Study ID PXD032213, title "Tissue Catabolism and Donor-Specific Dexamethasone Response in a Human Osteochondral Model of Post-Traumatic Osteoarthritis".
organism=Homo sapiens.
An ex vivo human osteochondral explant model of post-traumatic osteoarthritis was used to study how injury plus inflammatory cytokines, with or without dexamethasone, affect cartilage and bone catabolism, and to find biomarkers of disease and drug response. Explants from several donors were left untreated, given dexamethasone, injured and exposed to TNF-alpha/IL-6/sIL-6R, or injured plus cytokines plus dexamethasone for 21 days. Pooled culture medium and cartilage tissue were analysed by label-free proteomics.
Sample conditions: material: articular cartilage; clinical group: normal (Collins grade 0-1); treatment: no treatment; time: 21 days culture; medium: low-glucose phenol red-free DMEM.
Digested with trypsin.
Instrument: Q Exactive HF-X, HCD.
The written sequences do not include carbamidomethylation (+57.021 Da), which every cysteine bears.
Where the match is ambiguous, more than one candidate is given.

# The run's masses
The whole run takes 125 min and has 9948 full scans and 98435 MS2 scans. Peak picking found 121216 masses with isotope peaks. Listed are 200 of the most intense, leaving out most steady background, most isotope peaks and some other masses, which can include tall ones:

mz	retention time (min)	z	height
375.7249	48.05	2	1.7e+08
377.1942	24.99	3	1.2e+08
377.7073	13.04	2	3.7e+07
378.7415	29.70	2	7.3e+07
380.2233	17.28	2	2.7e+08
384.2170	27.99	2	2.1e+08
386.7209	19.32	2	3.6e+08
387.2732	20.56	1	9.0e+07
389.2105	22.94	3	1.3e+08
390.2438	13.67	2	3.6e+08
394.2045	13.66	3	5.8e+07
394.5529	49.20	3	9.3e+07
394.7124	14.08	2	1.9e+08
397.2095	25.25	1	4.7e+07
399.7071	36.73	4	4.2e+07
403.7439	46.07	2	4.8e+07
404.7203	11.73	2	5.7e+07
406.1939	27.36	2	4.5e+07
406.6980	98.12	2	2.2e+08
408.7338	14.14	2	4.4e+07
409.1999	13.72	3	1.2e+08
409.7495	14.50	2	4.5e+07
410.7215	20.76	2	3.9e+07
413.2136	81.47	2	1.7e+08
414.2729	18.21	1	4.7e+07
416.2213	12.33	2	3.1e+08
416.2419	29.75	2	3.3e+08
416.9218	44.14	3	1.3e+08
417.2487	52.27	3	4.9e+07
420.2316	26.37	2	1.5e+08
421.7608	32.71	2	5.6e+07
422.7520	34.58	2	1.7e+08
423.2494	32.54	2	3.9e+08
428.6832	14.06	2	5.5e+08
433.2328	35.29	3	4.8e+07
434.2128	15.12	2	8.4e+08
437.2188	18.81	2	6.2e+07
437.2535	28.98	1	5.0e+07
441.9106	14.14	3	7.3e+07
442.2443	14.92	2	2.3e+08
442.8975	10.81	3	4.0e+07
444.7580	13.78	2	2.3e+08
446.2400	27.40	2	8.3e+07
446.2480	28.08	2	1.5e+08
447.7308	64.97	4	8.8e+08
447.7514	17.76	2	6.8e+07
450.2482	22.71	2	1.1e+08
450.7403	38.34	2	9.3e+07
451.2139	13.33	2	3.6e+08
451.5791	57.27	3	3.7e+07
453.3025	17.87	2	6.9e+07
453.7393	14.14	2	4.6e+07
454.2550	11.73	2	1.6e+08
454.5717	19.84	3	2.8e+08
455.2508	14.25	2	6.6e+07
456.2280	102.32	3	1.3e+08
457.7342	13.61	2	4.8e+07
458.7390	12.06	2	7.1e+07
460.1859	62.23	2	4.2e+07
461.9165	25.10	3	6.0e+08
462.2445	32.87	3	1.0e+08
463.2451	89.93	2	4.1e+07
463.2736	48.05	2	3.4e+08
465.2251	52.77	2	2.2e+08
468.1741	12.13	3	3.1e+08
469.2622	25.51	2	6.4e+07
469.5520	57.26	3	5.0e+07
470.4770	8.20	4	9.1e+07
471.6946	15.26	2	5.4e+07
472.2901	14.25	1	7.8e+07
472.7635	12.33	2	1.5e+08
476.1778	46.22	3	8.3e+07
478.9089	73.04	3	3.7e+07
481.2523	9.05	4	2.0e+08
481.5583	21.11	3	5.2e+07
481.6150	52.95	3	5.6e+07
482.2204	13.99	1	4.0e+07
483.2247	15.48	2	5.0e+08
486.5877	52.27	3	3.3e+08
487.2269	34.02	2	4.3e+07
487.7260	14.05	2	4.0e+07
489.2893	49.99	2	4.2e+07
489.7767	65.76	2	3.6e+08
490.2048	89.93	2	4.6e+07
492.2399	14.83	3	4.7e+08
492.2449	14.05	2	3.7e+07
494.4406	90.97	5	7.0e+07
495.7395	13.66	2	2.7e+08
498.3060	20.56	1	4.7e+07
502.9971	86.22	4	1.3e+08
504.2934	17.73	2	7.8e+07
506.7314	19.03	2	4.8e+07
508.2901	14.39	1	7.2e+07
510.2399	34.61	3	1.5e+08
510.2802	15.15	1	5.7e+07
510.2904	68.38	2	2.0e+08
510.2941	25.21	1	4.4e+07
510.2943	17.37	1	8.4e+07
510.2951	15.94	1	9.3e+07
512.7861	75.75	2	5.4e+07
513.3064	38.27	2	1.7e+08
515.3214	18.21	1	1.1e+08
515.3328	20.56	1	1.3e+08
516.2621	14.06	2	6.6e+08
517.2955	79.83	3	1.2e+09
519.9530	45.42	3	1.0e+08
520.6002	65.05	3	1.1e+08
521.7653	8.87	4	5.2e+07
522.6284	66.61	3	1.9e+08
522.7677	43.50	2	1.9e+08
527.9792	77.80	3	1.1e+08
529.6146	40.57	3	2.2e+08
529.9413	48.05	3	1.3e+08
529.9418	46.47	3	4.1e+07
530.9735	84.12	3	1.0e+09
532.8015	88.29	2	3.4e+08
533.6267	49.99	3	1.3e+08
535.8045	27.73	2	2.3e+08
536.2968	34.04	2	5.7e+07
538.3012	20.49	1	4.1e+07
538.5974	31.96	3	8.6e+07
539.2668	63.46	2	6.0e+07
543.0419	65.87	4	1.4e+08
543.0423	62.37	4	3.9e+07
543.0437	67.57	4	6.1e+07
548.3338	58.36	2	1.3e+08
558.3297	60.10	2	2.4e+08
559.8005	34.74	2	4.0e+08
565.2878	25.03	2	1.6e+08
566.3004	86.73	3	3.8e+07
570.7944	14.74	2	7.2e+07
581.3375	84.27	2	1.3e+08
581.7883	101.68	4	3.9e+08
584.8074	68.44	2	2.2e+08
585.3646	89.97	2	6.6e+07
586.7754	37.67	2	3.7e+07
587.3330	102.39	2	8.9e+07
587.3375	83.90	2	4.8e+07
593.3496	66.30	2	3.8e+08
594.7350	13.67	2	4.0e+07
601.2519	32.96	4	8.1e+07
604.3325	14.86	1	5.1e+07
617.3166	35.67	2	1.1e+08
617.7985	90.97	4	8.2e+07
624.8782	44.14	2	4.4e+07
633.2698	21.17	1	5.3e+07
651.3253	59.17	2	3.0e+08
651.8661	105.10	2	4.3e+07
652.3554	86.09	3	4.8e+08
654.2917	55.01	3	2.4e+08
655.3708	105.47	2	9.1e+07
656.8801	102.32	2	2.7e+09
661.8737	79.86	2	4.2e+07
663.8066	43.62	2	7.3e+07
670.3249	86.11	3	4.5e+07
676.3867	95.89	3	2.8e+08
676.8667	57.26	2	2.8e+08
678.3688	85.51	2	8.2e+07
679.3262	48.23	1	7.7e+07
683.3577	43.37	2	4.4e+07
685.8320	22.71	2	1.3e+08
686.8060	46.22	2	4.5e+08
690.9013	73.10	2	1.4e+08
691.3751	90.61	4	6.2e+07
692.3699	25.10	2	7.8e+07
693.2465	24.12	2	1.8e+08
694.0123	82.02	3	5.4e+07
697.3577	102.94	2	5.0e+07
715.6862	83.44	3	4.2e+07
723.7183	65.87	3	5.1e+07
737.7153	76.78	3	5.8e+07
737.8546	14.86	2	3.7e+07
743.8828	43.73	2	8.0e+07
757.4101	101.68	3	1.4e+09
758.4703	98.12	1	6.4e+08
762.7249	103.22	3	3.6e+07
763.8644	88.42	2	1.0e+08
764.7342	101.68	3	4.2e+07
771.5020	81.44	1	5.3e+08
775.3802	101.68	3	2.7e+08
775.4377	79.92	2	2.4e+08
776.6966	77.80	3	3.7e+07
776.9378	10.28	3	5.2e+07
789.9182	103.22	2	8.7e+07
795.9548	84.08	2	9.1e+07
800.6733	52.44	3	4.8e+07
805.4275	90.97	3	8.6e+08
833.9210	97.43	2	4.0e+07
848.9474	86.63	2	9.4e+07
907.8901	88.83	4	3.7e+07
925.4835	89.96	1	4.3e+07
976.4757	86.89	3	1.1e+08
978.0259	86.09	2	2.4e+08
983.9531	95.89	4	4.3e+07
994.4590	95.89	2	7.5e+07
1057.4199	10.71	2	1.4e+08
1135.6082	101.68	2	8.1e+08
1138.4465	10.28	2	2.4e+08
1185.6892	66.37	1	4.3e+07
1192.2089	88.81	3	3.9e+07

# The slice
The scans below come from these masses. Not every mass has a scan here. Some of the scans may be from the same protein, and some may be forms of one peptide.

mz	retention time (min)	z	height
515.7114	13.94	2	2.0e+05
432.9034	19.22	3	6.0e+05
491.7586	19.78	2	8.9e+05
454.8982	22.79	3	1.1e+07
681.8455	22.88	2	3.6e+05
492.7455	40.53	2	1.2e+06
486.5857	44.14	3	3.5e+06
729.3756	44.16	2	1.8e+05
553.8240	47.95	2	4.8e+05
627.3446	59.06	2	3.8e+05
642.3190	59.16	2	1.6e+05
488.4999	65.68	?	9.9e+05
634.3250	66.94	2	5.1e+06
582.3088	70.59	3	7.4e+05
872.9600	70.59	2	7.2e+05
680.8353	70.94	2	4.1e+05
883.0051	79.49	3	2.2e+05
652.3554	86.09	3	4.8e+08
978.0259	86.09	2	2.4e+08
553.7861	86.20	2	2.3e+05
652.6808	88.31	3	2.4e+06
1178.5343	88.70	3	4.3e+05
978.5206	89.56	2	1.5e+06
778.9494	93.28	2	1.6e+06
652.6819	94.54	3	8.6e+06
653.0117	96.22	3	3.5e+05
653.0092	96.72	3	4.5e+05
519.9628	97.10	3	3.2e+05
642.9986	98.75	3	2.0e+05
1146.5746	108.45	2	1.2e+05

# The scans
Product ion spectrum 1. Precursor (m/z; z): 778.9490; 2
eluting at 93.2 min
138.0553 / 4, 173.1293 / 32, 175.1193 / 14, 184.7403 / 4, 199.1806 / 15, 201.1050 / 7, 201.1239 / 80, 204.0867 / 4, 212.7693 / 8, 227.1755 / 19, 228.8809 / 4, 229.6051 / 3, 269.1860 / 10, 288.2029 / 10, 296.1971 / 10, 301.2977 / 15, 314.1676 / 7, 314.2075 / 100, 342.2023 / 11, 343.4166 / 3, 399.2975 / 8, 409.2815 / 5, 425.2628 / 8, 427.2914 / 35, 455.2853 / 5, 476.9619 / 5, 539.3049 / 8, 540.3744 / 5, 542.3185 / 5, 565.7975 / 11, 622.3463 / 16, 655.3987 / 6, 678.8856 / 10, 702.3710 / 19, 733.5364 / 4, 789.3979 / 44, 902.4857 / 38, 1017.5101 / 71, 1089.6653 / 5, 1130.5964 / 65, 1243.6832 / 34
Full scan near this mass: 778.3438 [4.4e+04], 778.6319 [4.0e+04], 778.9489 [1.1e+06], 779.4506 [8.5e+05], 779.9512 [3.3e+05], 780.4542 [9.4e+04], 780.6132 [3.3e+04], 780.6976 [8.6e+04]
What each peak is:
175.1193,y1 +R
288.2029,y2 +L
425.2628,y3 +H
539.3049,y4 +N
702.3710,y5 +Y
789.3979,y6 +S
902.4857,y7 +L
1017.5101,y8 +D
1130.5964,y9 +L
565.7975,y9²⁺
1243.6832,y10 +L
622.3463,y10²⁺
678.8856,y11²⁺ +I
201.1239,b2 +SL
314.2075,b3 +I
427.2914,b4 +L
540.3744,b5 +L
655.3987,b6 +D
296.1971,b3-H2O
409.2815,b4-H2O
173.1293,a2
399.2975,a4
199.1806,int. LI-CO
227.1755,int. LI
342.2023,int. LLD
455.2853,int. ILLD
First choice: SLILLDLSYNHLR
Certainty: 0.99
Alternative assignments: none close
From: Fibromodulin (FMOD, Q06828)

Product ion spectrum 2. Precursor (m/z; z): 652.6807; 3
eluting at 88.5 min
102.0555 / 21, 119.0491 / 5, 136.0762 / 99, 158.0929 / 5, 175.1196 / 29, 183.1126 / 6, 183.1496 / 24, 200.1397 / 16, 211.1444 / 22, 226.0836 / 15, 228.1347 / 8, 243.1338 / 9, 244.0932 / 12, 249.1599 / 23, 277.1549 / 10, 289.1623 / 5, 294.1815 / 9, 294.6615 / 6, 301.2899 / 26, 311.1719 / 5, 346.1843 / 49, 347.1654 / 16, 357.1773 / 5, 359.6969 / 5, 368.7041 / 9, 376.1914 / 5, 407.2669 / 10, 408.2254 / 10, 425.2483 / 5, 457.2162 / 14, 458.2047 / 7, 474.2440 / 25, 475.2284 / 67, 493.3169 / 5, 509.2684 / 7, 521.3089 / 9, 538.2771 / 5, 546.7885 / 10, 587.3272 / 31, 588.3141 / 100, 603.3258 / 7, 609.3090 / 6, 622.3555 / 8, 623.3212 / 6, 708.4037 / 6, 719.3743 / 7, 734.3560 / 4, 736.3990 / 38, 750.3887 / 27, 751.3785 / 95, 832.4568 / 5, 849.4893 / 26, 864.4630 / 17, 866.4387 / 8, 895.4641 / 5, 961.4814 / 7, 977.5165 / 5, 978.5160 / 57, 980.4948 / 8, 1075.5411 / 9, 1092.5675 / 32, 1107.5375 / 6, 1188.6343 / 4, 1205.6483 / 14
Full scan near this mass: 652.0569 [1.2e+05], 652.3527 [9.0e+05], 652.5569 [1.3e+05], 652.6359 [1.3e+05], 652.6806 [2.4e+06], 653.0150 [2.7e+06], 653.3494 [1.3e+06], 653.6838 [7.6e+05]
What each peak is:
175.1196,y1 +R
289.1623,y2 +N
346.1843,y3 +G
475.2284,y4 +Q(deam)
588.3141,y5 +L
294.6615,y5²⁺
751.3785,y6 +Y
376.1914,y6²⁺
864.4630,y7 +L
1107.5375,y9 +EN
211.1444,b2 +IP
407.2669,b4 +PV
521.3089,b5 +N
622.3555,b6 +T
736.3990,b7 +N
849.4893,b8 +L
978.5160,b9 +E
1092.5675,b10 +N
1205.6483,b11 +L
158.0929,y1-NH3
457.2162,y4-H2O
458.2047,y4-NH3
734.3560,y6-NH3
719.3743,b7-NH3
832.4568,b8-NH3
961.4814,b9-NH3
1075.5411,b10-NH3
1188.6343,b11-NH3
183.1496,a2
493.3169,a5
708.4037,a7
200.1397,int. NL-CO
226.0836,int. EN-H2O
228.1347,int. NL
243.1338,int. LE
244.0932,int. EN
249.1599,int. LY-CO
277.1549,int. LY
294.1815,int. PPV
311.1719,int. PVN
357.1773,int. NLE
408.2254,int. PPVN
623.3212,int. PPVNTN
102.0555,imm. E
136.0762,imm. Y
First choice: IPPVNTNLENLYLQ(deam)GNR
Certainty: 0.80
Alternative assignments: IPPVNTNLENLYLQGN(deam)R (prob. 0.15)
The peaks do not settle the modification site.
From: Fibromodulin (FMOD, Q06828)

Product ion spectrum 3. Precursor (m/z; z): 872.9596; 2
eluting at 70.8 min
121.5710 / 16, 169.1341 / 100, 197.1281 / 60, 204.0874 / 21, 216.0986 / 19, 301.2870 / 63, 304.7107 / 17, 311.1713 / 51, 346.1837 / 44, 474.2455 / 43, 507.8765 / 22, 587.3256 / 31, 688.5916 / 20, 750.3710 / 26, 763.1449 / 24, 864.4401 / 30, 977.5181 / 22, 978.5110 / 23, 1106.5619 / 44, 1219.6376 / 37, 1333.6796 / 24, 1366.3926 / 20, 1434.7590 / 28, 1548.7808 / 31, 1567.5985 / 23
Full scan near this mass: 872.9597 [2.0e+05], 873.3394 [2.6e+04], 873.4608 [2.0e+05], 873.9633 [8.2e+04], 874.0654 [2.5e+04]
What each peak is:
346.1837,y3 +GNR
474.2455,y4 +Q
587.3256,y5 +L
977.5181,y8 +NLY
1106.5619,y9 +E
1219.6376,y10 +L
1333.6796,y11 +N
1548.7808,y13 +NT
197.1281,b2 +PV
311.1713,b3 +N
750.3710,b7-H2O
169.1341,a2
864.4401,precursor-NH3²⁺
216.0986,int. NT
First choice: PVNTNLENLYLQGNR
Certainty: 0.99
Alternative assignments: none close
From: Fibromodulin (FMOD, Q06828)

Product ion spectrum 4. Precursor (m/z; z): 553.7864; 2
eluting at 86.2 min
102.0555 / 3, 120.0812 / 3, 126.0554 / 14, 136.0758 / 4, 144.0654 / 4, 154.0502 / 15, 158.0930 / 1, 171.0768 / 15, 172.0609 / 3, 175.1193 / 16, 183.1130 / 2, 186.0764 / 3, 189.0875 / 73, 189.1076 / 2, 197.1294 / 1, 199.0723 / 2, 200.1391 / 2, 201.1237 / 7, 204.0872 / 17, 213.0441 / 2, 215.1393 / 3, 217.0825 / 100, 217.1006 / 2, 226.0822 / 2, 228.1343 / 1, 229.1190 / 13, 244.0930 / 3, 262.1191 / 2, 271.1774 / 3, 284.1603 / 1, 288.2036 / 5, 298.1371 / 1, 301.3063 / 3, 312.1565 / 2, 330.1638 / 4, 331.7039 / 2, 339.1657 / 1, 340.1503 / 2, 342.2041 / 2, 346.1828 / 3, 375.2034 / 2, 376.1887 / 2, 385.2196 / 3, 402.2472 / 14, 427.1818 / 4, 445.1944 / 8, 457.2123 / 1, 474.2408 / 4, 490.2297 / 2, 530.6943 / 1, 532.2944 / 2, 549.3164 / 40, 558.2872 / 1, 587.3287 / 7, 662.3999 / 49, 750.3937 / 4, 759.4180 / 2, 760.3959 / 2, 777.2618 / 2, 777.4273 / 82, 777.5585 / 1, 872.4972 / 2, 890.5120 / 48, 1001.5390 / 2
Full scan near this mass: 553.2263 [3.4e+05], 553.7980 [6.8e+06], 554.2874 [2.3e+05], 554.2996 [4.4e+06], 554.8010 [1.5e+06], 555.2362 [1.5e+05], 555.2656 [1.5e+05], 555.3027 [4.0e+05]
Relative to scan 3, the neutral mass is about 638.35 Da lighter. Shared peaks include that scan's y3, y4 and y5.
What each peak is:
175.1193,y1 +R
346.1828,y3 +GN
474.2408,y4 +Q
587.3287,y5 +L
750.3937,y6 +Y
244.0930,b2 +EN
158.0930,y1-NH3
457.2123,y4-NH3
226.0822,b2-H2O
339.1657,b3-H2O
340.1503,b3-NH3
102.0555,a1
136.0758,imm. Y
First choice: ENLYLQGNR
Certainty: 0.90
Alternative assignments: none close
From: Fibromodulin (FMOD, Q06828)

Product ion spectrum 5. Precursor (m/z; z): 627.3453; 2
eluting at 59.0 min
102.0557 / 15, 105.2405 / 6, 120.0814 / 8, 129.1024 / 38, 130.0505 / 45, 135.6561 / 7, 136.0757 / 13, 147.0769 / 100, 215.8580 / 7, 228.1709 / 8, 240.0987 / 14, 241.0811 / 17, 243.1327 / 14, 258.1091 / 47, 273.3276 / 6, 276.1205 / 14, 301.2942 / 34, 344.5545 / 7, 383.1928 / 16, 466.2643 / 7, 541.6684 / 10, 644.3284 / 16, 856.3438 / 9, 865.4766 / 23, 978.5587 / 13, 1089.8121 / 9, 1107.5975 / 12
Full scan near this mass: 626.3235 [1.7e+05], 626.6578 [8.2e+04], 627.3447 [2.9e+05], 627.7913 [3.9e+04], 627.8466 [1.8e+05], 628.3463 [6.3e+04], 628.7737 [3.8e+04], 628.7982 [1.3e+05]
What each peak is:
147.0769,y1 +Q
276.1205,y2 +E
644.3284,y6
228.1709,b2 +KV
865.4766,b9
978.5587,b10 +L
1107.5975,b11 +E
130.0505,y1-NH3
258.1091,y2-H2O
243.1327,int. LE
383.1928,int. PDGL
102.0557,imm. E
First choice: KVPDGLPSALEQ
Certainty: 0.90
Alternative assignments: none close
From: Fibromodulin (FMOD, Q06828)

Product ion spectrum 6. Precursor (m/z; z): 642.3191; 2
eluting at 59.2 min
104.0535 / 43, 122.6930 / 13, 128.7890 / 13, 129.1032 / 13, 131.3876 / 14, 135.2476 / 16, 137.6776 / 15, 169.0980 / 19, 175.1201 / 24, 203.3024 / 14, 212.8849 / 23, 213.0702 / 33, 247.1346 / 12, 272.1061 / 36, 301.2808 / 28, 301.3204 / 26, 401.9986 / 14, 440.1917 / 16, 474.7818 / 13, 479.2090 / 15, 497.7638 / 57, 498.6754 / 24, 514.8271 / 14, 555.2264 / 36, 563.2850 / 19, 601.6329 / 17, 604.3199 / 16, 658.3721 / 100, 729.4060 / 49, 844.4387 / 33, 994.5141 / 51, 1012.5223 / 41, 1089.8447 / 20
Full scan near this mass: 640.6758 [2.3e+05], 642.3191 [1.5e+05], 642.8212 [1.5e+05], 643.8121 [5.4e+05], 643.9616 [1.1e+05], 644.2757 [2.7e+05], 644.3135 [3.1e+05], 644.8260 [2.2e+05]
What each peak is:
175.1201,y1 +R
658.3721,y5
729.4060,y6 +A
844.4387,y7 +D
1012.5223,y9 +PA
272.1061,b3 +S(-h2o)AM
440.1917,b5 +PA
555.2264,b6 +D
994.5141,y9-H2O
497.7638,y9-H2O²⁺
563.2850,y10-H2O²⁺
169.0980,int. PA
104.0535,imm. M
First choice: S(-h2o)AMPADAPLCLR
Certainty: 0.15
Alternative assignments: SAMPAD(-h2o)APLCLR (prob. 0.10)
The peaks do not settle the modification site.
From: Fibromodulin (FMOD, Q06828), if the peptide is right

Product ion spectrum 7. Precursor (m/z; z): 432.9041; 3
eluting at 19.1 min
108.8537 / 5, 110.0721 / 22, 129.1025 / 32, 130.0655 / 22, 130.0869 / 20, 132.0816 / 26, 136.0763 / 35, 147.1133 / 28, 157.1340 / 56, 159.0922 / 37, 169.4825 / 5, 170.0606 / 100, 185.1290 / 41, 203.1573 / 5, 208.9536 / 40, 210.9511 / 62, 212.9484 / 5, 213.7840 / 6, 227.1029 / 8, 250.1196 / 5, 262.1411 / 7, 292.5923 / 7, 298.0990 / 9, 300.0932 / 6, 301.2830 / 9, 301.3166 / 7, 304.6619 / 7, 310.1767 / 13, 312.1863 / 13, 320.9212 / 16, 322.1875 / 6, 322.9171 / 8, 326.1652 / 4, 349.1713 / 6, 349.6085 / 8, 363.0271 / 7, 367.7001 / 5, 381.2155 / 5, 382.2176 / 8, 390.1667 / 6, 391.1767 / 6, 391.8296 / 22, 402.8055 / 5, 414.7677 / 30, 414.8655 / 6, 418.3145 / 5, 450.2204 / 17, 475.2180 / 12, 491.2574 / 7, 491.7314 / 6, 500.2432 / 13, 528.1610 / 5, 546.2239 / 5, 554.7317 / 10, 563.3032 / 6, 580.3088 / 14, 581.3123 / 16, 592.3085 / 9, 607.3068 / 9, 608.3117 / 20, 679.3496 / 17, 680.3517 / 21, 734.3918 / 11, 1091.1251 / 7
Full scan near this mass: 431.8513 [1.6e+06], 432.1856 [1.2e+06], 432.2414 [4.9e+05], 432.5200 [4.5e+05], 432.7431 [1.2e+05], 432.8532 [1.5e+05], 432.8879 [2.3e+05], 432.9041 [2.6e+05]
What each peak is:
147.1133,y1 +K
262.1411,y2 +D
349.1713,y3 +S
450.2204,y4 +T
563.3032,y5 +I
500.2432,y9²⁺
592.3085,y11²⁺ +AL
185.1290,b2 +IA
734.3918,b7
367.7001,b7²⁺
129.1025,y1-H2O
130.0869,y1-NH3
491.7314,y9-NH3²⁺
157.1340,a2
322.1875,int. ALH
110.0721,imm. H
First choice: IALHGNQITSDK
Certainty: 0.99
Alternative assignments: none close
From: Fibromodulin (FMOD, Q06828)

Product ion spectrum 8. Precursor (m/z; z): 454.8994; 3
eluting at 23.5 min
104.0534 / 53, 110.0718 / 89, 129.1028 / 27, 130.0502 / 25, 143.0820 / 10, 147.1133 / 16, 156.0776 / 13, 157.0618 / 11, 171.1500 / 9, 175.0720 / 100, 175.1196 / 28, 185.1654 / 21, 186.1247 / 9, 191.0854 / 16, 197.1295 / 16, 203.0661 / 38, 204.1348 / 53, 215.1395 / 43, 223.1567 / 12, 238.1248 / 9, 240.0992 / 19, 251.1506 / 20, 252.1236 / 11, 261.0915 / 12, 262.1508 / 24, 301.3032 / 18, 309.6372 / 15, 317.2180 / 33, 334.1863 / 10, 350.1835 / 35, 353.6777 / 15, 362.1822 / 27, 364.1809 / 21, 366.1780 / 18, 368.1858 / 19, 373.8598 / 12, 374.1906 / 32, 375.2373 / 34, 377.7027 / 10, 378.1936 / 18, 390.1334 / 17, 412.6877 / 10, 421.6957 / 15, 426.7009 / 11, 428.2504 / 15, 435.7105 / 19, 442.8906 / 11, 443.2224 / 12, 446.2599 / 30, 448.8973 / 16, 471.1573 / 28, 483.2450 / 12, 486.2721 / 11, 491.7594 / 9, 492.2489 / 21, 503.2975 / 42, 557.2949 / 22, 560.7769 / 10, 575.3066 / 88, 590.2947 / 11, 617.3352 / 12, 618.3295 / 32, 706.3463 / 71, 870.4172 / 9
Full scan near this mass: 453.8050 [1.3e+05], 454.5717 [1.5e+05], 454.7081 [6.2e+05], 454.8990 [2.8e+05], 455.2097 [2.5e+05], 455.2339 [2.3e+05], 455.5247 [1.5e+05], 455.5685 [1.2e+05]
What each peak is:
175.1196,y1 +R
262.1508,y2 +S
375.2373,y3 +I
503.2975,y4 +Q
618.3295,y5 +N(deam)
378.1936,y6²⁺ +H
870.4172,y7 +D
435.7105,y7²⁺
492.2489,y8²⁺ +L
560.7769,y9²⁺ +H
374.1906,y9³⁺
486.2721,y4-NH3
426.7009,y7-H2O²⁺
483.2450,y8-H2O²⁺
362.1822,b3-H2O
590.2947,b5-H2O
364.1809,b6-H2O²⁺
421.6957,b7-H2O²⁺
215.1395,a2
448.8973,precursor-H2O³⁺
366.1780,int. HLD
110.0718,imm. H
First choice: ELHLDHN(deam)QISR
Certainty: 0.98
Alternative assignments: none close
From: Fibromodulin (FMOD, Q06828)

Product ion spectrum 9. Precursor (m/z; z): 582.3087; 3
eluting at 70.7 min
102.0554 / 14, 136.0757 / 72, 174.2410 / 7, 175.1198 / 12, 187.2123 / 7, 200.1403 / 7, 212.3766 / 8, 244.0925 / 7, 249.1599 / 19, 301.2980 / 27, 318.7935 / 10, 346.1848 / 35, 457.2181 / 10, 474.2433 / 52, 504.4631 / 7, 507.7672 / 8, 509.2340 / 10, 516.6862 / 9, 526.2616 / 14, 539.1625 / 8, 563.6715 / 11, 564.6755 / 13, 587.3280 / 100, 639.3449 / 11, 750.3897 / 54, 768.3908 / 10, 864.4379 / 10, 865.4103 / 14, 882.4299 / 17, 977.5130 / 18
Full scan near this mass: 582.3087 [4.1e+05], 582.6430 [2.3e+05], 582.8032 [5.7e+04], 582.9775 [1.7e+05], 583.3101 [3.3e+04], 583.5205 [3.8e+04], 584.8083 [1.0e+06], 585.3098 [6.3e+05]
Same neutral mass as scan 3, in a different charge state and at about the same time. Shared peaks include that scan's y3, y4, y5 and y8.
What each peak is:
175.1198,y1 +R
346.1848,y3 +GN
474.2433,y4 +Q
587.3280,y5 +L
750.3897,y6 +Y
977.5130,y8 +NL
526.2616,b5
639.3449,b6 +L
768.3908,b7 +E
882.4299,b8 +N
457.2181,y4-NH3
509.2340,b5-NH3
865.4103,b8-NH3
244.0925,int. EN
102.0554,imm. E
136.0757,imm. Y
First choice: PVNTNLENLYLQGNR
Certainty: 0.99
Alternative assignments: none close
From: Fibromodulin (FMOD, Q06828)

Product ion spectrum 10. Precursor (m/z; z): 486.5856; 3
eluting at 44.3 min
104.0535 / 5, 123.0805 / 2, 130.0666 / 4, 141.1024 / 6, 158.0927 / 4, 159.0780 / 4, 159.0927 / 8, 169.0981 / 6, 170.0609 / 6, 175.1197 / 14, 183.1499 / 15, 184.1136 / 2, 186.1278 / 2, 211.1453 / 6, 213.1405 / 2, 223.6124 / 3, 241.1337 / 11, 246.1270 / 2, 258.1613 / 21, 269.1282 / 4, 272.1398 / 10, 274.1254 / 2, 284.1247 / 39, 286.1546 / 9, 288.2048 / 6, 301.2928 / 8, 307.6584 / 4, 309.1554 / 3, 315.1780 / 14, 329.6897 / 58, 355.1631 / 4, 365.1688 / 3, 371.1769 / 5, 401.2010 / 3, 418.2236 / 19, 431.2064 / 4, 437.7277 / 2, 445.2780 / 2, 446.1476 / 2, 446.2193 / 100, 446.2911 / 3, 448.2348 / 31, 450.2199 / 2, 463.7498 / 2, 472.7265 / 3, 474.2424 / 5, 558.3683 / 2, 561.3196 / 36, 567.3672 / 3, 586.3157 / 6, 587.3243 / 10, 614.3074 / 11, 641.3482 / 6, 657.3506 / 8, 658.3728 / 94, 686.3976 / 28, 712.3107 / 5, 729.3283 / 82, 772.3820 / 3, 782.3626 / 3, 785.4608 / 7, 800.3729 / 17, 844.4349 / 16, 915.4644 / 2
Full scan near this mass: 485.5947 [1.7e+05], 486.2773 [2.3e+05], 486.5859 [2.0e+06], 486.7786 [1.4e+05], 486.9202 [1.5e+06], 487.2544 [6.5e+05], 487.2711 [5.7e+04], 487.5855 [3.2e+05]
What each peak is:
175.1197,y1 +R
288.2048,y2 +L
448.2348,y3 +C
561.3196,y4 +L
658.3728,y5 +P
329.6897,y5²⁺
844.4349,y7 +DA
315.1780,b3 +RSA
158.0927,b3²⁺
446.2193,b4 +M
223.6124,b4²⁺
272.1398,b5²⁺ +P
614.3074,b6 +A
307.6584,b6²⁺
365.1688,b7²⁺ +D
800.3729,b8 +A
431.2064,y3-NH3
641.3482,y5-NH3
712.3107,b7-NH3
782.3626,b8-H2O
418.2236,a4
586.3157,a6
772.3820,a8
141.1024,int. PA-CO
159.0780,int. SA
169.0981,int. PA
183.1499,int. PL-CO
211.1453,int. PL
284.1247,int. PAD
355.1631,int. PADA
371.1769,int. PLC
104.0535,imm. M
First choice: RSAMPADAPLCLR
Certainty: 0.99
Alternative assignments: none close
From: Fibromodulin (FMOD, Q06828)

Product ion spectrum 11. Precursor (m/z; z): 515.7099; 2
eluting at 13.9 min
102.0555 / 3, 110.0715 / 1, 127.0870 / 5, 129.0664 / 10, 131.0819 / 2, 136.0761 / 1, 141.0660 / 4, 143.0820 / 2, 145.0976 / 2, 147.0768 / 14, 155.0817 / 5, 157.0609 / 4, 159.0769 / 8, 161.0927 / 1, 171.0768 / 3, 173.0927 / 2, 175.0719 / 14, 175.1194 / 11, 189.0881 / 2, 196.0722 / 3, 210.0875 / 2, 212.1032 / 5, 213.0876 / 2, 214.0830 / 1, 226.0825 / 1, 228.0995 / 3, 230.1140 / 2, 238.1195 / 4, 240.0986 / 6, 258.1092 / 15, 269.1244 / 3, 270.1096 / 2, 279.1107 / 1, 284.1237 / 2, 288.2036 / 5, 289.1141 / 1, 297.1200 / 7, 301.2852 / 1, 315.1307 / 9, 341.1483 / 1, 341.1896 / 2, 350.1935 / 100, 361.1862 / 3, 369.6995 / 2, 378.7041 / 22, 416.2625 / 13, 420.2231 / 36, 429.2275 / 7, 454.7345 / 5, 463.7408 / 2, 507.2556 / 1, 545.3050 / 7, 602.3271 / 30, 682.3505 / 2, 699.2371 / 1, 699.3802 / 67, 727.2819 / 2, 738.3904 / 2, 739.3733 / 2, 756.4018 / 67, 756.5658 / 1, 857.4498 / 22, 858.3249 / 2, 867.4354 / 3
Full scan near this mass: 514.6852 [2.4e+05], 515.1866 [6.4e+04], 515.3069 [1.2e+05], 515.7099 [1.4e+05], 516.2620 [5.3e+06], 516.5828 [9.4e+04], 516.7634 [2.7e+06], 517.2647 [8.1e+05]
What each peak is: no assignments
First choice: none found

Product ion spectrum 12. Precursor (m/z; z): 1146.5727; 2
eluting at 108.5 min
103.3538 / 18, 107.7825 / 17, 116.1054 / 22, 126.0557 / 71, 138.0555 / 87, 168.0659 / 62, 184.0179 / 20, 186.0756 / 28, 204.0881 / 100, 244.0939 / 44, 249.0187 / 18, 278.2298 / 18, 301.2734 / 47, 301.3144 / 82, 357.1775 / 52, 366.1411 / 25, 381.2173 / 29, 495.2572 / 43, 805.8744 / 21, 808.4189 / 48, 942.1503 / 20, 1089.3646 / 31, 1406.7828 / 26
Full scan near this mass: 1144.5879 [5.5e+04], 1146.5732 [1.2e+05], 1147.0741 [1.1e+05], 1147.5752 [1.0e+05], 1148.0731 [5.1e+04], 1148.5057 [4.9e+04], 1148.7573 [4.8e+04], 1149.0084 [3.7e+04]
What each peak is:
381.2173,y3 +FSK
495.2572,y4 +N
808.4189,y7 +DVV
357.1775,b3 +INE
First choice: INEFSISSFCTVVDVVNFSK
Certainty: 0.60
Alternative assignments: none close
From: Fibromodulin (FMOD, Q06828), if the peptide is right

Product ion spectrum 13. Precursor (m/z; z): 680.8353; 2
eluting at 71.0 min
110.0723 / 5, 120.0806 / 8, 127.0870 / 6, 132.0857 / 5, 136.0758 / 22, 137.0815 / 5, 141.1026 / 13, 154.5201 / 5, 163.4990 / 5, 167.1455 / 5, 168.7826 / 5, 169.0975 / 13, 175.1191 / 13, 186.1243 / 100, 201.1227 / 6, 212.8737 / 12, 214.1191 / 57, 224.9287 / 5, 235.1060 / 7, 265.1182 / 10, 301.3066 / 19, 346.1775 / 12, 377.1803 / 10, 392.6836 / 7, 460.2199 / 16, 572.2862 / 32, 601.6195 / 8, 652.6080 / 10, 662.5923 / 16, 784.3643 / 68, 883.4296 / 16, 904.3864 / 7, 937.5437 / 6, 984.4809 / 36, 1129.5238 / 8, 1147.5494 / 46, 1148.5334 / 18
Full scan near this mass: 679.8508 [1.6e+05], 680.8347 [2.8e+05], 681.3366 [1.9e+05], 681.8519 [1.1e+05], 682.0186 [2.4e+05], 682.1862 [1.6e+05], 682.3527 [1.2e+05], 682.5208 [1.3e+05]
What each peak is:
175.1191,y1 +R
572.2862,y4 +SYF
784.3643,y6 +PD
392.6836,y6²⁺
883.4296,y7 +V
984.4809,y8 +T
1147.5494,y9 +Y
214.1191,b2 +NV
377.1803,b3 +Y
1129.5238,y9-H2O
460.2199,b4-H2O
186.1243,a2
201.1227,int. TV
265.1182,int. YT
120.0806,imm. F
136.0758,imm. Y
First choice: NVYTVPDSYFR
Certainty: 0.99
Alternative assignments: none close
From: Fibromodulin (FMOD, Q06828)

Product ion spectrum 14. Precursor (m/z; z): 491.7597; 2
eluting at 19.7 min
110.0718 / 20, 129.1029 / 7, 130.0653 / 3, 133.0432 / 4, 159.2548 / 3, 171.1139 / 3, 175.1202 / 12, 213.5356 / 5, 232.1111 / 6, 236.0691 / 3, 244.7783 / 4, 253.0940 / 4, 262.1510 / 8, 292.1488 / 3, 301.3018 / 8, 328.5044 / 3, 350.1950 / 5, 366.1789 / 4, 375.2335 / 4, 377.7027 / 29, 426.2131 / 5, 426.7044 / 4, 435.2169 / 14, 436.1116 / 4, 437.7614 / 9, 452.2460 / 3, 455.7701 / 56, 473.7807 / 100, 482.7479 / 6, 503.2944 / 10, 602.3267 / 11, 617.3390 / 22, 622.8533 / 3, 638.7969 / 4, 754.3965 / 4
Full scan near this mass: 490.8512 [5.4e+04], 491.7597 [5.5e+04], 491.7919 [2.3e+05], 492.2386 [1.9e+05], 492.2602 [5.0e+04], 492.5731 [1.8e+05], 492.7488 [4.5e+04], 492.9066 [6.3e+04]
Compared with scan 8, this peptide measures about 380.17 Da lighter. The peaks in common include that scan's y1, y2, y3 and y4.
What each peak is:
175.1202,y1 +R
262.1510,y2 +S
375.2335,y3 +I
503.2944,y4 +Q
617.3390,y5 +N
754.3965,y6 +H
377.7027,y6²⁺
435.2169,y7²⁺ +D
366.1789,b3 +LDH
426.2131,y7-H2O²⁺
426.7044,y7-NH3²⁺
482.7479,precursor-H2O²⁺
110.0718,imm. H
First choice: LDHNQISR
Certainty: 0.99
Alternative assignments: none close
From: Fibromodulin (FMOD, Q06828)

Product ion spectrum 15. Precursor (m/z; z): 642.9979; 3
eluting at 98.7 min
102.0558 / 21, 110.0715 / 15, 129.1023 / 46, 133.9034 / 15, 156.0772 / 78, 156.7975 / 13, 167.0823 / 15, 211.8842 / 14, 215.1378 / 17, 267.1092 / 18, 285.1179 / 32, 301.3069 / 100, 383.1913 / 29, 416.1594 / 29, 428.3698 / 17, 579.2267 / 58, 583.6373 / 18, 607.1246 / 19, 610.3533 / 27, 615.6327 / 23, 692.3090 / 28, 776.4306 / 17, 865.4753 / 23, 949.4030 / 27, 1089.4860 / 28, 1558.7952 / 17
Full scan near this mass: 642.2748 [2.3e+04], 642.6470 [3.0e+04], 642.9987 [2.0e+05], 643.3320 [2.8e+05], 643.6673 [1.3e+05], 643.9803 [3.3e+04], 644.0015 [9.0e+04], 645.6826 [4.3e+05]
What each peak is:
156.0772,y1 +H
285.1179,y2 +E
416.1594,y3 +M
579.2267,y4 +Y
692.3090,y5 +L
949.4030,y7 +EQ
610.3533,b6
865.4753,b9 +PSA
267.1092,y2-H2O
776.4306,b8-H2O
383.1913,int. PDGL
102.0558,imm. E
110.0715,imm. H
First choice: KVPDGLPSALEQLYMEH
Certainty: 0.99
Alternative assignments: none close
From: Fibromodulin (FMOD, Q06828)

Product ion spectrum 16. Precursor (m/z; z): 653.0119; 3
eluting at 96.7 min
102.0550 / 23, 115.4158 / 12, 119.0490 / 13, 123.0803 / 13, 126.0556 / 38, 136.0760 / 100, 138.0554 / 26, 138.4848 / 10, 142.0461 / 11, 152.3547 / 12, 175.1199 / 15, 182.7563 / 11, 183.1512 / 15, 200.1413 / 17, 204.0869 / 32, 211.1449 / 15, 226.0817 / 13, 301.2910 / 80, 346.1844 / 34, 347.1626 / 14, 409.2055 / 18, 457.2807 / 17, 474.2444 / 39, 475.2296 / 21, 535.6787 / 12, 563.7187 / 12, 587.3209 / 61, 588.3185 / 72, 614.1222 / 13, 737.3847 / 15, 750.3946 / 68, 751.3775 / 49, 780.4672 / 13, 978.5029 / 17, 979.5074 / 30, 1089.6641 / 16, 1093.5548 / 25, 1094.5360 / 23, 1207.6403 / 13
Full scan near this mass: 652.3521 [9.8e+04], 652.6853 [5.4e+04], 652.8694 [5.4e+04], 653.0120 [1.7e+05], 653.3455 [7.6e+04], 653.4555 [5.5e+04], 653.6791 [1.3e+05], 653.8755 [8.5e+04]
What each peak is:
175.1199,y1 +R
346.1844,y3 +GN
474.2444,y4 +Q
587.3209,y5 +L
750.3946,y6 +Y
978.5029,y8 +N(deam)L
211.1449,b2 +IP
737.3847,b7
979.5074,b9 +LE
1094.5360,b10 +N(deam)
1207.6403,b11 +L
183.1512,a2
102.0550,imm. E
136.0760,imm. Y
First choice: IPPVNTN(deam)LEN(deam)LYLQGNR
Certainty: 0.45
Alternative assignments: IPPVN(deam)TNLEN(deam)LYLQGNR (prob. 0.20); IPPVNTN(deam)LENLYLQ(deam)GNR (prob. 0.10); IPPVN(deam)TNLENLYLQ(deam)GNR (prob. 0.05)
The peaks do not settle the modification site.
From: Fibromodulin (FMOD, Q06828)

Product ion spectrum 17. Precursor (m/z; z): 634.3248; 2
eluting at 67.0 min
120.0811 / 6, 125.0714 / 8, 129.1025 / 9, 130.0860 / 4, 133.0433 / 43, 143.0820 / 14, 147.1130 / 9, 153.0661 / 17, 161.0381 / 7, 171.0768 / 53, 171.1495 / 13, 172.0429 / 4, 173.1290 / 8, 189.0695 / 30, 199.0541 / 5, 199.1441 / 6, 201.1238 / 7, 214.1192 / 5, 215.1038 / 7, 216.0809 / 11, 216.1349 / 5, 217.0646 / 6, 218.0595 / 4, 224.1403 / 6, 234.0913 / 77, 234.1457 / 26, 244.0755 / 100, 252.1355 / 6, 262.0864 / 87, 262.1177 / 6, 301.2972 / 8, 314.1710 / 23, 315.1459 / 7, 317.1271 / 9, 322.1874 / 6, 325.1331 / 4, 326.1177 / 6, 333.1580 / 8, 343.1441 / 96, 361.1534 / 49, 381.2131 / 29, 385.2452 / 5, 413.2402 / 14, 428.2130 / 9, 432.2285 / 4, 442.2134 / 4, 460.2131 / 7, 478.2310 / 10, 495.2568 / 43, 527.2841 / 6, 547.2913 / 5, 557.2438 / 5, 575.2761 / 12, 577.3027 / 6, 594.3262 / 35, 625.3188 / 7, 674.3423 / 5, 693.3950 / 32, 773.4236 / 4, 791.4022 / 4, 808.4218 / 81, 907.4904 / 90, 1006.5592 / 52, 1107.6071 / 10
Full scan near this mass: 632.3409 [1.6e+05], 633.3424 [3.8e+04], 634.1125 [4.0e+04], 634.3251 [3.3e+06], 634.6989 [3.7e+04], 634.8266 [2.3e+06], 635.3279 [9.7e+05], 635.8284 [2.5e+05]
What each peak is:
147.1130,y1 +K
234.1457,y2 +S
381.2131,y3 +F
495.2568,y4 +N
594.3262,y5 +V
693.3950,y6 +V
808.4218,y7 +D
907.4904,y8 +V
1006.5592,y9 +V
1107.6071,y10 +T
262.0864,b2 +CT
361.1534,b3 +V
129.1025,y1-H2O
130.0860,y1-NH3
216.1349,y2-H2O
478.2310,y4-NH3
577.3027,y5-NH3
791.4022,y7-NH3
244.0755,b2-H2O
343.1441,b3-H2O
442.2134,b4-H2O
557.2438,b5-H2O
133.0433,a1
234.0913,a2
333.1580,a3
625.3188,precursor-H2O²⁺
171.1495,int. VV-CO
173.1290,int. TV-CO
199.1441,int. VV
201.1238,int. TV
214.1192,int. VN
215.1038,int. VD
262.1177,int. NF
314.1710,int. VVD
413.2402,int. VVDV
428.2130,int. DVVN
120.0811,imm. F
First choice: CTVVDVVNFSK
Certainty: 0.99
Alternative assignments: none close
From: Fibromodulin (FMOD, Q06828)

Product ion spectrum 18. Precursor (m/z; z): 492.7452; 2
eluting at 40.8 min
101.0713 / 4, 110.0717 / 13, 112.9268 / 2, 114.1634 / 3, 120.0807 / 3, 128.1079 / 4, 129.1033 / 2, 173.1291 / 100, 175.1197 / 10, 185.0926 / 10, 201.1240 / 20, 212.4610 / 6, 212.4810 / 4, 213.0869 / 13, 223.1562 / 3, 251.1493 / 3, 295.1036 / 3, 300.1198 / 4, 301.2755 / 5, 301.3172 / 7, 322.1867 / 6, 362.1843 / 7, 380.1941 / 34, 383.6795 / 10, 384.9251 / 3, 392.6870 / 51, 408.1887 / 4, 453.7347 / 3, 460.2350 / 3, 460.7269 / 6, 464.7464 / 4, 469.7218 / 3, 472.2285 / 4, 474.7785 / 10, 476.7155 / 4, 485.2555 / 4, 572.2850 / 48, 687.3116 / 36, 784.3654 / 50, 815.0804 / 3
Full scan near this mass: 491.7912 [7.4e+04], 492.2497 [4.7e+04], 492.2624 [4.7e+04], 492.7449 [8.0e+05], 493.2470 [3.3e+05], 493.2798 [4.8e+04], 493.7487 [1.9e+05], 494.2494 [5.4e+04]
Relative to scan 13, the neutral mass is about 376.18 Da lighter. The peaks in common include that scan's y1, y4, y6 and y6²⁺.
What each peak is:
175.1197,y1 +R
322.1867,y2 +F
485.2555,y3 +Y
572.2850,y4 +S
687.3116,y5 +D
784.3654,y6 +P
392.6870,y6²⁺
201.1240,b2 +TV
383.6795,y6-H2O²⁺
173.1291,a2
185.0926,int. PD-CO
213.0869,int. PD
300.1198,int. PDS
120.0807,imm. F
First choice: TVPDSYFR
Certainty: 0.99
Alternative assignments: none close
From: Fibromodulin (FMOD, Q06828)

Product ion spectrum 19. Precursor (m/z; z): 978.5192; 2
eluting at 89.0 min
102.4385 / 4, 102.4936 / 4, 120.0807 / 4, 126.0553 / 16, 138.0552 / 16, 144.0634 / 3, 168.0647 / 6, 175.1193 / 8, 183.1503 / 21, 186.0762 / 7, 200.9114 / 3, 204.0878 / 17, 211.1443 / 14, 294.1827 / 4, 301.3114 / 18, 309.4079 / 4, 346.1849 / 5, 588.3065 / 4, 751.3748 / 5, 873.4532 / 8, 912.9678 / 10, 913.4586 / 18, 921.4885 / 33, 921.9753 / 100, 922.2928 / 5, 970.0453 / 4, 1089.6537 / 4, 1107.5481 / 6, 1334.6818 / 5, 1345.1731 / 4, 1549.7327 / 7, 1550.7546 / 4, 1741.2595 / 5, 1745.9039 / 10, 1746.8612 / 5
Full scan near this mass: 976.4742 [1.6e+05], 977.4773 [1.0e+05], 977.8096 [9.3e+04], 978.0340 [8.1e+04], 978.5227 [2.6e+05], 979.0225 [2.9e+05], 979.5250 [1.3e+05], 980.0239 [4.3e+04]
What each peak is:
175.1193,y1 +R
346.1849,y3 +GN
588.3065,y5 +LQ(deam)
751.3748,y6 +Y
1107.5481,y9 +ENL
1334.6818,y11 +NL
1745.9039,y15
873.4532,y15²⁺
921.9753,y16²⁺ +P
211.1443,b2 +IP
912.9678,y16-H2O²⁺
913.4586,y16-NH3²⁺
183.1503,a2
294.1827,int. PPV
First choice: IPPVNTNLENLYLQ(deam)GNR
Certainty: 0.90
Alternative assignments: IPPVNTNLENLYLQGN(deam)R (prob. 0.05)
The peaks do not settle the modification site.
From: Fibromodulin (FMOD, Q06828)

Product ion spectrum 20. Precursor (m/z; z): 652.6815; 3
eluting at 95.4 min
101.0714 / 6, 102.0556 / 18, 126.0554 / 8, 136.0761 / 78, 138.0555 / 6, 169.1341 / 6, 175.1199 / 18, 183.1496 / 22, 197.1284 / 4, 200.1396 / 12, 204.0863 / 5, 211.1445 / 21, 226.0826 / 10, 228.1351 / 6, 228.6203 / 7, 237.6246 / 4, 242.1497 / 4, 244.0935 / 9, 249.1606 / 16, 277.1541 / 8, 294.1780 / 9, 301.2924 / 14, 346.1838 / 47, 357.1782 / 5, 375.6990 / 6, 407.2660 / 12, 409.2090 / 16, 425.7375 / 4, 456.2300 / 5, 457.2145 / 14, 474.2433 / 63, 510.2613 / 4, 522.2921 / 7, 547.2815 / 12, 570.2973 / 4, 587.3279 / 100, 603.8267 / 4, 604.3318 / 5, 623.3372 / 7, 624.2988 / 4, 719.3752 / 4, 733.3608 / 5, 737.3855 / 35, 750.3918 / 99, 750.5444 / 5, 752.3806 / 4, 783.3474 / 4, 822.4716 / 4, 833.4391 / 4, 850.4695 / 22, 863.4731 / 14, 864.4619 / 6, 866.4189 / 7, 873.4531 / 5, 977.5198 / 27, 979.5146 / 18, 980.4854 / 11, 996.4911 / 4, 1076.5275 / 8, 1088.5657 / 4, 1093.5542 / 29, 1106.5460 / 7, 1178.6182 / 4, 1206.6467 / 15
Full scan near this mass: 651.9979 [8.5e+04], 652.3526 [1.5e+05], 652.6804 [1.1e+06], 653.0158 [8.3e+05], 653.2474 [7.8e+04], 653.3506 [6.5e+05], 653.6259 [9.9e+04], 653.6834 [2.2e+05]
The same neutral mass as scan 19, at another charge, but 6 min later. A modification may sit on another residue here, which would move the fragments between the two sites. Recurring here: that scan's b2, y1, y3 and y15²⁺.
What each peak is:
175.1199,y1 +R
346.1838,y3 +GN
474.2433,y4 +Q
237.6246,y4²⁺
587.3279,y5 +L
750.3918,y6 +Y
375.6990,y6²⁺
863.4731,y7 +L
977.5198,y8 +N
873.4531,y15²⁺
211.1445,b2 +IP
407.2660,b4 +PV
522.2921,b5 +N(deam)
623.3372,b6 +T
737.3855,b7 +N
850.4695,b8 +L
979.5146,b9 +E
1093.5542,b10 +N
1206.6467,b11 +L
456.2300,y4-H2O
457.2145,y4-NH3
570.2973,y5-NH3
733.3608,y6-NH3
719.3752,b7-H2O
833.4391,b8-NH3
1076.5275,b10-NH3
183.1496,a2
822.4716,a8
169.1341,int. PV-CO
197.1284,int. PV
200.1396,int. NL-CO
226.0826,int. EN-H2O
228.1351,int. NL
242.1497,int. LQ
244.0935,int. EN
249.1606,int. LY-CO
277.1541,int. LY
357.1782,int. NLE
409.2090,int. PPVN(deam)
624.2988,int. PPVN(deam)TN
101.0714,imm. Q
102.0556,imm. E
136.0761,imm. Y
First choice: IPPVN(deam)TNLENLYLQGNR
Certainty: 0.95
Alternative assignments: none close
From: Fibromodulin (FMOD, Q06828)

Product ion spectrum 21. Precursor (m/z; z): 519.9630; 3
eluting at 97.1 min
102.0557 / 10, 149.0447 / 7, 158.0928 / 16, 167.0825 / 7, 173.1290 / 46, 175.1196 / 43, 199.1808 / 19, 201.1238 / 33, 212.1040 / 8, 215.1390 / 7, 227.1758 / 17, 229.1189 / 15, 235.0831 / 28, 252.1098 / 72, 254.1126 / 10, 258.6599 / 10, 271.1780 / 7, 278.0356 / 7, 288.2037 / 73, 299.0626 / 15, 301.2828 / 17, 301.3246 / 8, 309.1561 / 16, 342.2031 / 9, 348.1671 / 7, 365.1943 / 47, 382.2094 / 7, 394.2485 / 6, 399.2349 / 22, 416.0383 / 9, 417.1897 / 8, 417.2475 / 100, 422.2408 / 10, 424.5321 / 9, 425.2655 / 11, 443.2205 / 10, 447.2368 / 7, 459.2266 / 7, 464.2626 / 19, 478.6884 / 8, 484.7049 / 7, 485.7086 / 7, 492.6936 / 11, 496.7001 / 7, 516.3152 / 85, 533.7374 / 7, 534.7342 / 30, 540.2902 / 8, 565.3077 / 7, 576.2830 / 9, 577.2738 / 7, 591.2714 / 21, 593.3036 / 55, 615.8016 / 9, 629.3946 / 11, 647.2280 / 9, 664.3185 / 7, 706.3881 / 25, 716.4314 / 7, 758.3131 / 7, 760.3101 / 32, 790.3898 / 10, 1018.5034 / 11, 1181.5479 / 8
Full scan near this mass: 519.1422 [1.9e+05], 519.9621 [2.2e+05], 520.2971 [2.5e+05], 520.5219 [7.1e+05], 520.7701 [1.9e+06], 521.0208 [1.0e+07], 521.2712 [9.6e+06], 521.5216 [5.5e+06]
Against scan 1, the neutral mass is about 0.98 Da heavier. Shared peaks include scan 1's b2, y1, y2 and y3. Moved by the same mass: that scan's y4 to 540.2902, y6 to 790.3898, y8 to 1018.5034.
What each peak is:
175.1196,y1 +R
288.2037,y2 +L
425.2655,y3 +H
540.2902,y4 +N(deam)
790.3898,y6 +SY
1018.5034,y8 +DL
201.1238,b2 +SL
158.0928,y1-NH3
271.1780,y2-NH3
173.1290,a2
342.2031,int. LLD
First choice: SLILLDLSYN(deam)HLR
Certainty: 0.99
Alternative assignments: none close
From: Fibromodulin (FMOD, Q06828)

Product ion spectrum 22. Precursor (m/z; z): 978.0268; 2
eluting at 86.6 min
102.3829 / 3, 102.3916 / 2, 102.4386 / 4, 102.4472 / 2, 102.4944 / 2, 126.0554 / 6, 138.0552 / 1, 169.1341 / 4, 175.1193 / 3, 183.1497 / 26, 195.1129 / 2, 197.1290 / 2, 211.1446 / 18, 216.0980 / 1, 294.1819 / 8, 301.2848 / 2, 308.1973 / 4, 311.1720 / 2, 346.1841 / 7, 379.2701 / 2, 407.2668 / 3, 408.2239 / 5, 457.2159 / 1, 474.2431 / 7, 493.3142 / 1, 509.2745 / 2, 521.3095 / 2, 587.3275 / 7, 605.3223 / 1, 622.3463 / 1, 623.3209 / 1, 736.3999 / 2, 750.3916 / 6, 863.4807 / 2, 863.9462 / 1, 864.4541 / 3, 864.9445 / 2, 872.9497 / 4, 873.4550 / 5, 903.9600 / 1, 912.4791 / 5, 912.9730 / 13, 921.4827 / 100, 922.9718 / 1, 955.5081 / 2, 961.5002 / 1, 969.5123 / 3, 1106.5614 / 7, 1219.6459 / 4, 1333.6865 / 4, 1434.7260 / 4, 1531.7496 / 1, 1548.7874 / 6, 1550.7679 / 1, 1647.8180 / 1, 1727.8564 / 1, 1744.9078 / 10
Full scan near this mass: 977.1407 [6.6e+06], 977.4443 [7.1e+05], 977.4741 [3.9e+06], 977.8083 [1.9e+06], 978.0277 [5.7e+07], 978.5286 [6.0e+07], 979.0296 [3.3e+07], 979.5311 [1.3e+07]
Relative to scan 20, the neutral mass is about 0.98 Da lighter. Recurring here: scan 20's b2, b4, y1, y3, y4, y5, y6 and y7. Moved by the same mass, divided by the ion's charge: that scan's b5 to 521.3095, b7 to 736.3999, y15²⁺ to 872.9497.
What each peak is:
175.1193,y1 +R
346.1841,y3 +GN
474.2431,y4 +Q
587.3275,y5 +L
750.3916,y6 +Y
863.4807,y7 +L
1106.5614,y9 +EN
1219.6459,y10 +L
1333.6865,y11 +N
1434.7260,y12 +T
1548.7874,y13 +N
1744.9078,y15 +PV
872.9497,y15²⁺
921.4827,y16²⁺ +P
211.1446,b2 +IP
308.1973,b3 +P
407.2668,b4 +V
521.3095,b5 +N
736.3999,b7 +TN
457.2159,y4-NH3
1531.7496,y13-NH3
863.9462,y15-H2O²⁺
912.4791,y16-H2O²⁺
912.9730,y16-NH3²⁺
961.5002,b9-NH3
183.1497,a2
379.2701,a4
493.3142,a5
969.5123,precursor-NH3²⁺
169.1341,int. PV-CO
195.1129,int. PP
197.1290,int. PV
216.0980,int. NT
294.1819,int. PPV
311.1720,int. PVN
408.2239,int. PPVN
509.2745,int. PPVNT
623.3209,int. PPVNTN
873.4550,y15²⁺ M+1
First choice: IPPVNTNLENLYLQGNR
Certainty: 0.99
Alternative assignments: none close
From: Fibromodulin (FMOD, Q06828)

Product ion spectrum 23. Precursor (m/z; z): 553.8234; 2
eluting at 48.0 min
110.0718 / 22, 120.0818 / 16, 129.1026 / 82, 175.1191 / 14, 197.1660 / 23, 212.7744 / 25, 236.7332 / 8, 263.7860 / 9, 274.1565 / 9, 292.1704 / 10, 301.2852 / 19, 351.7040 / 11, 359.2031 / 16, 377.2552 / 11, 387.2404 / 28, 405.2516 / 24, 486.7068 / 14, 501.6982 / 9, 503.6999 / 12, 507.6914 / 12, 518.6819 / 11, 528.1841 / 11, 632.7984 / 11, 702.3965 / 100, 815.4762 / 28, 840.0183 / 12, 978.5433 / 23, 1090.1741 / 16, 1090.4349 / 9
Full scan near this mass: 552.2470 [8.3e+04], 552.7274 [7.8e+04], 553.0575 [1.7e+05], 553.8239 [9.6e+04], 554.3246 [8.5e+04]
What each peak is:
175.1191,y1 +R
359.2031,y3 +PS
702.3965,y6 +PFV
351.7040,y6²⁺
815.4762,y7 +L
978.5433,y8 +Y
292.1704,b2 +KY
405.2516,b3 +L
274.1565,b2-H2O
387.2404,b3-H2O
377.2552,a3
120.0818,imm. F
First choice: KYLPFVPSR
Certainty: 0.99
Alternative assignments: none close
From: Fibromodulin (FMOD, Q06828)

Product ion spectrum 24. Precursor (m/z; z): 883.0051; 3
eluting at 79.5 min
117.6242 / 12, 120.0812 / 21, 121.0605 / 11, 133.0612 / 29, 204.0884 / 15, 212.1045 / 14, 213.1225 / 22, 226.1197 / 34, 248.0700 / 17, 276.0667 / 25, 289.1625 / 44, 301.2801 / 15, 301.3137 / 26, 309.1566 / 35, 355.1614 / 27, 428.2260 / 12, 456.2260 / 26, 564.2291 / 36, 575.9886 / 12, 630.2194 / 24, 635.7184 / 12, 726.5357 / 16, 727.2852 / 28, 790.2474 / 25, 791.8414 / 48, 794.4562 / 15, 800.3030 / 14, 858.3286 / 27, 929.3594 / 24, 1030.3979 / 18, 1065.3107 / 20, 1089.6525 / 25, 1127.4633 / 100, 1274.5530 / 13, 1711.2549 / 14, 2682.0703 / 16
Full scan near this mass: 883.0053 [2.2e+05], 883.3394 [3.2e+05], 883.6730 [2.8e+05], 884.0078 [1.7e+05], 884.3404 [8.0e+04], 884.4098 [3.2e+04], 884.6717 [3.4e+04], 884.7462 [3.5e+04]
What each peak is:
289.1625,y2 +NR
564.2291,y4 +CD
727.2852,y5 +Y
858.3286,y6 +M
929.3594,y7 +A
1030.3979,y8 +T
1127.4633,y9 +P
1274.5530,y10 +F
791.8414,y13²⁺ +PPN
276.0667,b2 +DC
630.2194,b5 +PQE
790.2474,b6 +C
1065.3107,b8 +DC
248.0700,a2
212.1045,int. PN
226.1197,int. PQ
309.1566,int. PPN
355.1614,int. PQE
456.2260,int. PPNF
120.0812,imm. F
First choice: DCPQECDCPPNFPTAMYCDNR
Certainty: 0.99
Alternative assignments: none close
From: Fibromodulin (FMOD, Q06828)

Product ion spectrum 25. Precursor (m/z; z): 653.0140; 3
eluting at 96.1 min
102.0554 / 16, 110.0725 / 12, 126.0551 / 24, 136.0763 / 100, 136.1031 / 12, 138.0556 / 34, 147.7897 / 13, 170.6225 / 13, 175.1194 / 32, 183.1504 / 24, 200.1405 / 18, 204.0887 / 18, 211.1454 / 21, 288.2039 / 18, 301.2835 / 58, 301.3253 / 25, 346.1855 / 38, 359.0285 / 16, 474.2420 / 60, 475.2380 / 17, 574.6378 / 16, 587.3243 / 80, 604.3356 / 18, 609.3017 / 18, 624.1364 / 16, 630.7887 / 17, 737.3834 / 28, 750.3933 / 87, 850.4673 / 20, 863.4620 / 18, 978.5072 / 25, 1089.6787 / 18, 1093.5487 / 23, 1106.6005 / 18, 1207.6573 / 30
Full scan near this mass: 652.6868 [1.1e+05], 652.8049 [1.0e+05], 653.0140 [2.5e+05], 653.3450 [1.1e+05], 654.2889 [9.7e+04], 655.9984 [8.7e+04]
What each peak is:
175.1194,y1 +R
346.1855,y3 +GN
474.2420,y4 +Q
587.3243,y5 +L
750.3933,y6 +Y
863.4620,y7 +L
211.1454,b2 +IP
737.3834,b7
850.4673,b8 +L
1093.5487,b10 +EN
183.1504,a2
978.5072,precursor²⁺
102.0554,imm. E
136.0763,imm. Y
First choice: IPPVN(deam)TNLENLYLQGNR with an M+1 precursor
Certainty: 0.40
Alternative assignments: IPPVNTN(deam)LEN(deam)LYLQGNR (prob. 0.20); IPPVN(deam)TNLEN(deam)LYLQGNR (prob. 0.15); IPPVNTNLEN(deam)LYLQGNR with an M+1 precursor (prob. 0.10)
From: Fibromodulin (FMOD, Q06828)

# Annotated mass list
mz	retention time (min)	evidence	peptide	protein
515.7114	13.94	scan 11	no label	-
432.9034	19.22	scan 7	IALHGNQITSDK	FMOD
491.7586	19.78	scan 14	LDHNQISR	FMOD
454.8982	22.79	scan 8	ELHLDHN(deam)QISR	FMOD
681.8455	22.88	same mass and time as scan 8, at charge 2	ELHLDHN(deam)QISR	FMOD
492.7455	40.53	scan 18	TVPDSYFR	FMOD
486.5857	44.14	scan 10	RSAMPADAPLCLR	FMOD
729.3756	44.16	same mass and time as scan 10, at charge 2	RSAMPADAPLCLR	FMOD
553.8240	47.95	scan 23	KYLPFVPSR	FMOD
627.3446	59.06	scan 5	KVPDGLPSALEQ	FMOD
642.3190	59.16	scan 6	S(-h2o)AMPADAPLCLR (only a guess)	FMOD, if the peptide is right
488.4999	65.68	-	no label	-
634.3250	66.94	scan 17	CTVVDVVNFSK	FMOD
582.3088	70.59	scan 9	PVNTNLENLYLQGNR	FMOD
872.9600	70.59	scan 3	PVNTNLENLYLQGNR	FMOD
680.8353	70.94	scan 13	NVYTVPDSYFR	FMOD
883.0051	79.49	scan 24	DCPQECDCPPNFPTAMYCDNR	FMOD
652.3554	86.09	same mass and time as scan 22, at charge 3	IPPVNTNLENLYLQGNR	FMOD
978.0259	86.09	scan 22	IPPVNTNLENLYLQGNR	FMOD
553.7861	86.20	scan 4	ENLYLQGNR	FMOD
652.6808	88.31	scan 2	IPPVNTNLENLYLQ(deam)GNR (site uncertain)	FMOD
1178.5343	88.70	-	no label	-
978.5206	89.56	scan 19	IPPVNTNLENLYLQ(deam)GNR (site uncertain)	FMOD
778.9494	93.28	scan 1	SLILLDLSYNHLR	FMOD
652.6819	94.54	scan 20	IPPVN(deam)TNLENLYLQGNR	FMOD
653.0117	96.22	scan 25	IPPVN(deam)TNLENLYLQGNR with an M+1 precursor (modification uncertain)	FMOD
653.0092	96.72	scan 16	IPPVNTN(deam)LEN(deam)LYLQGNR (site uncertain)	FMOD
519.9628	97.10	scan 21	SLILLDLSYN(deam)HLR	FMOD
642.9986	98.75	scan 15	KVPDGLPSALEQLYMEH	FMOD
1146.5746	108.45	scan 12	INEFSISSFCTVVDVVNFSK (uncertain)	FMOD, if the peptide is right

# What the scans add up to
- Scans 1, 2, 3, 4, 5, 7, 8, 9, 10, 13, 14, 15, 16, 17, 18, 19, 20, 21, 22, 23, 24 and 25: 15 peptides of Fibromodulin (FMOD, Q06828). These scans cover residues 75-95, 98-106, 134-145, 180-190, 224-253, 255-265, 308-324, 334-344 and 357-369 of its 376 residues. Scans 6 and 12 may belong here too.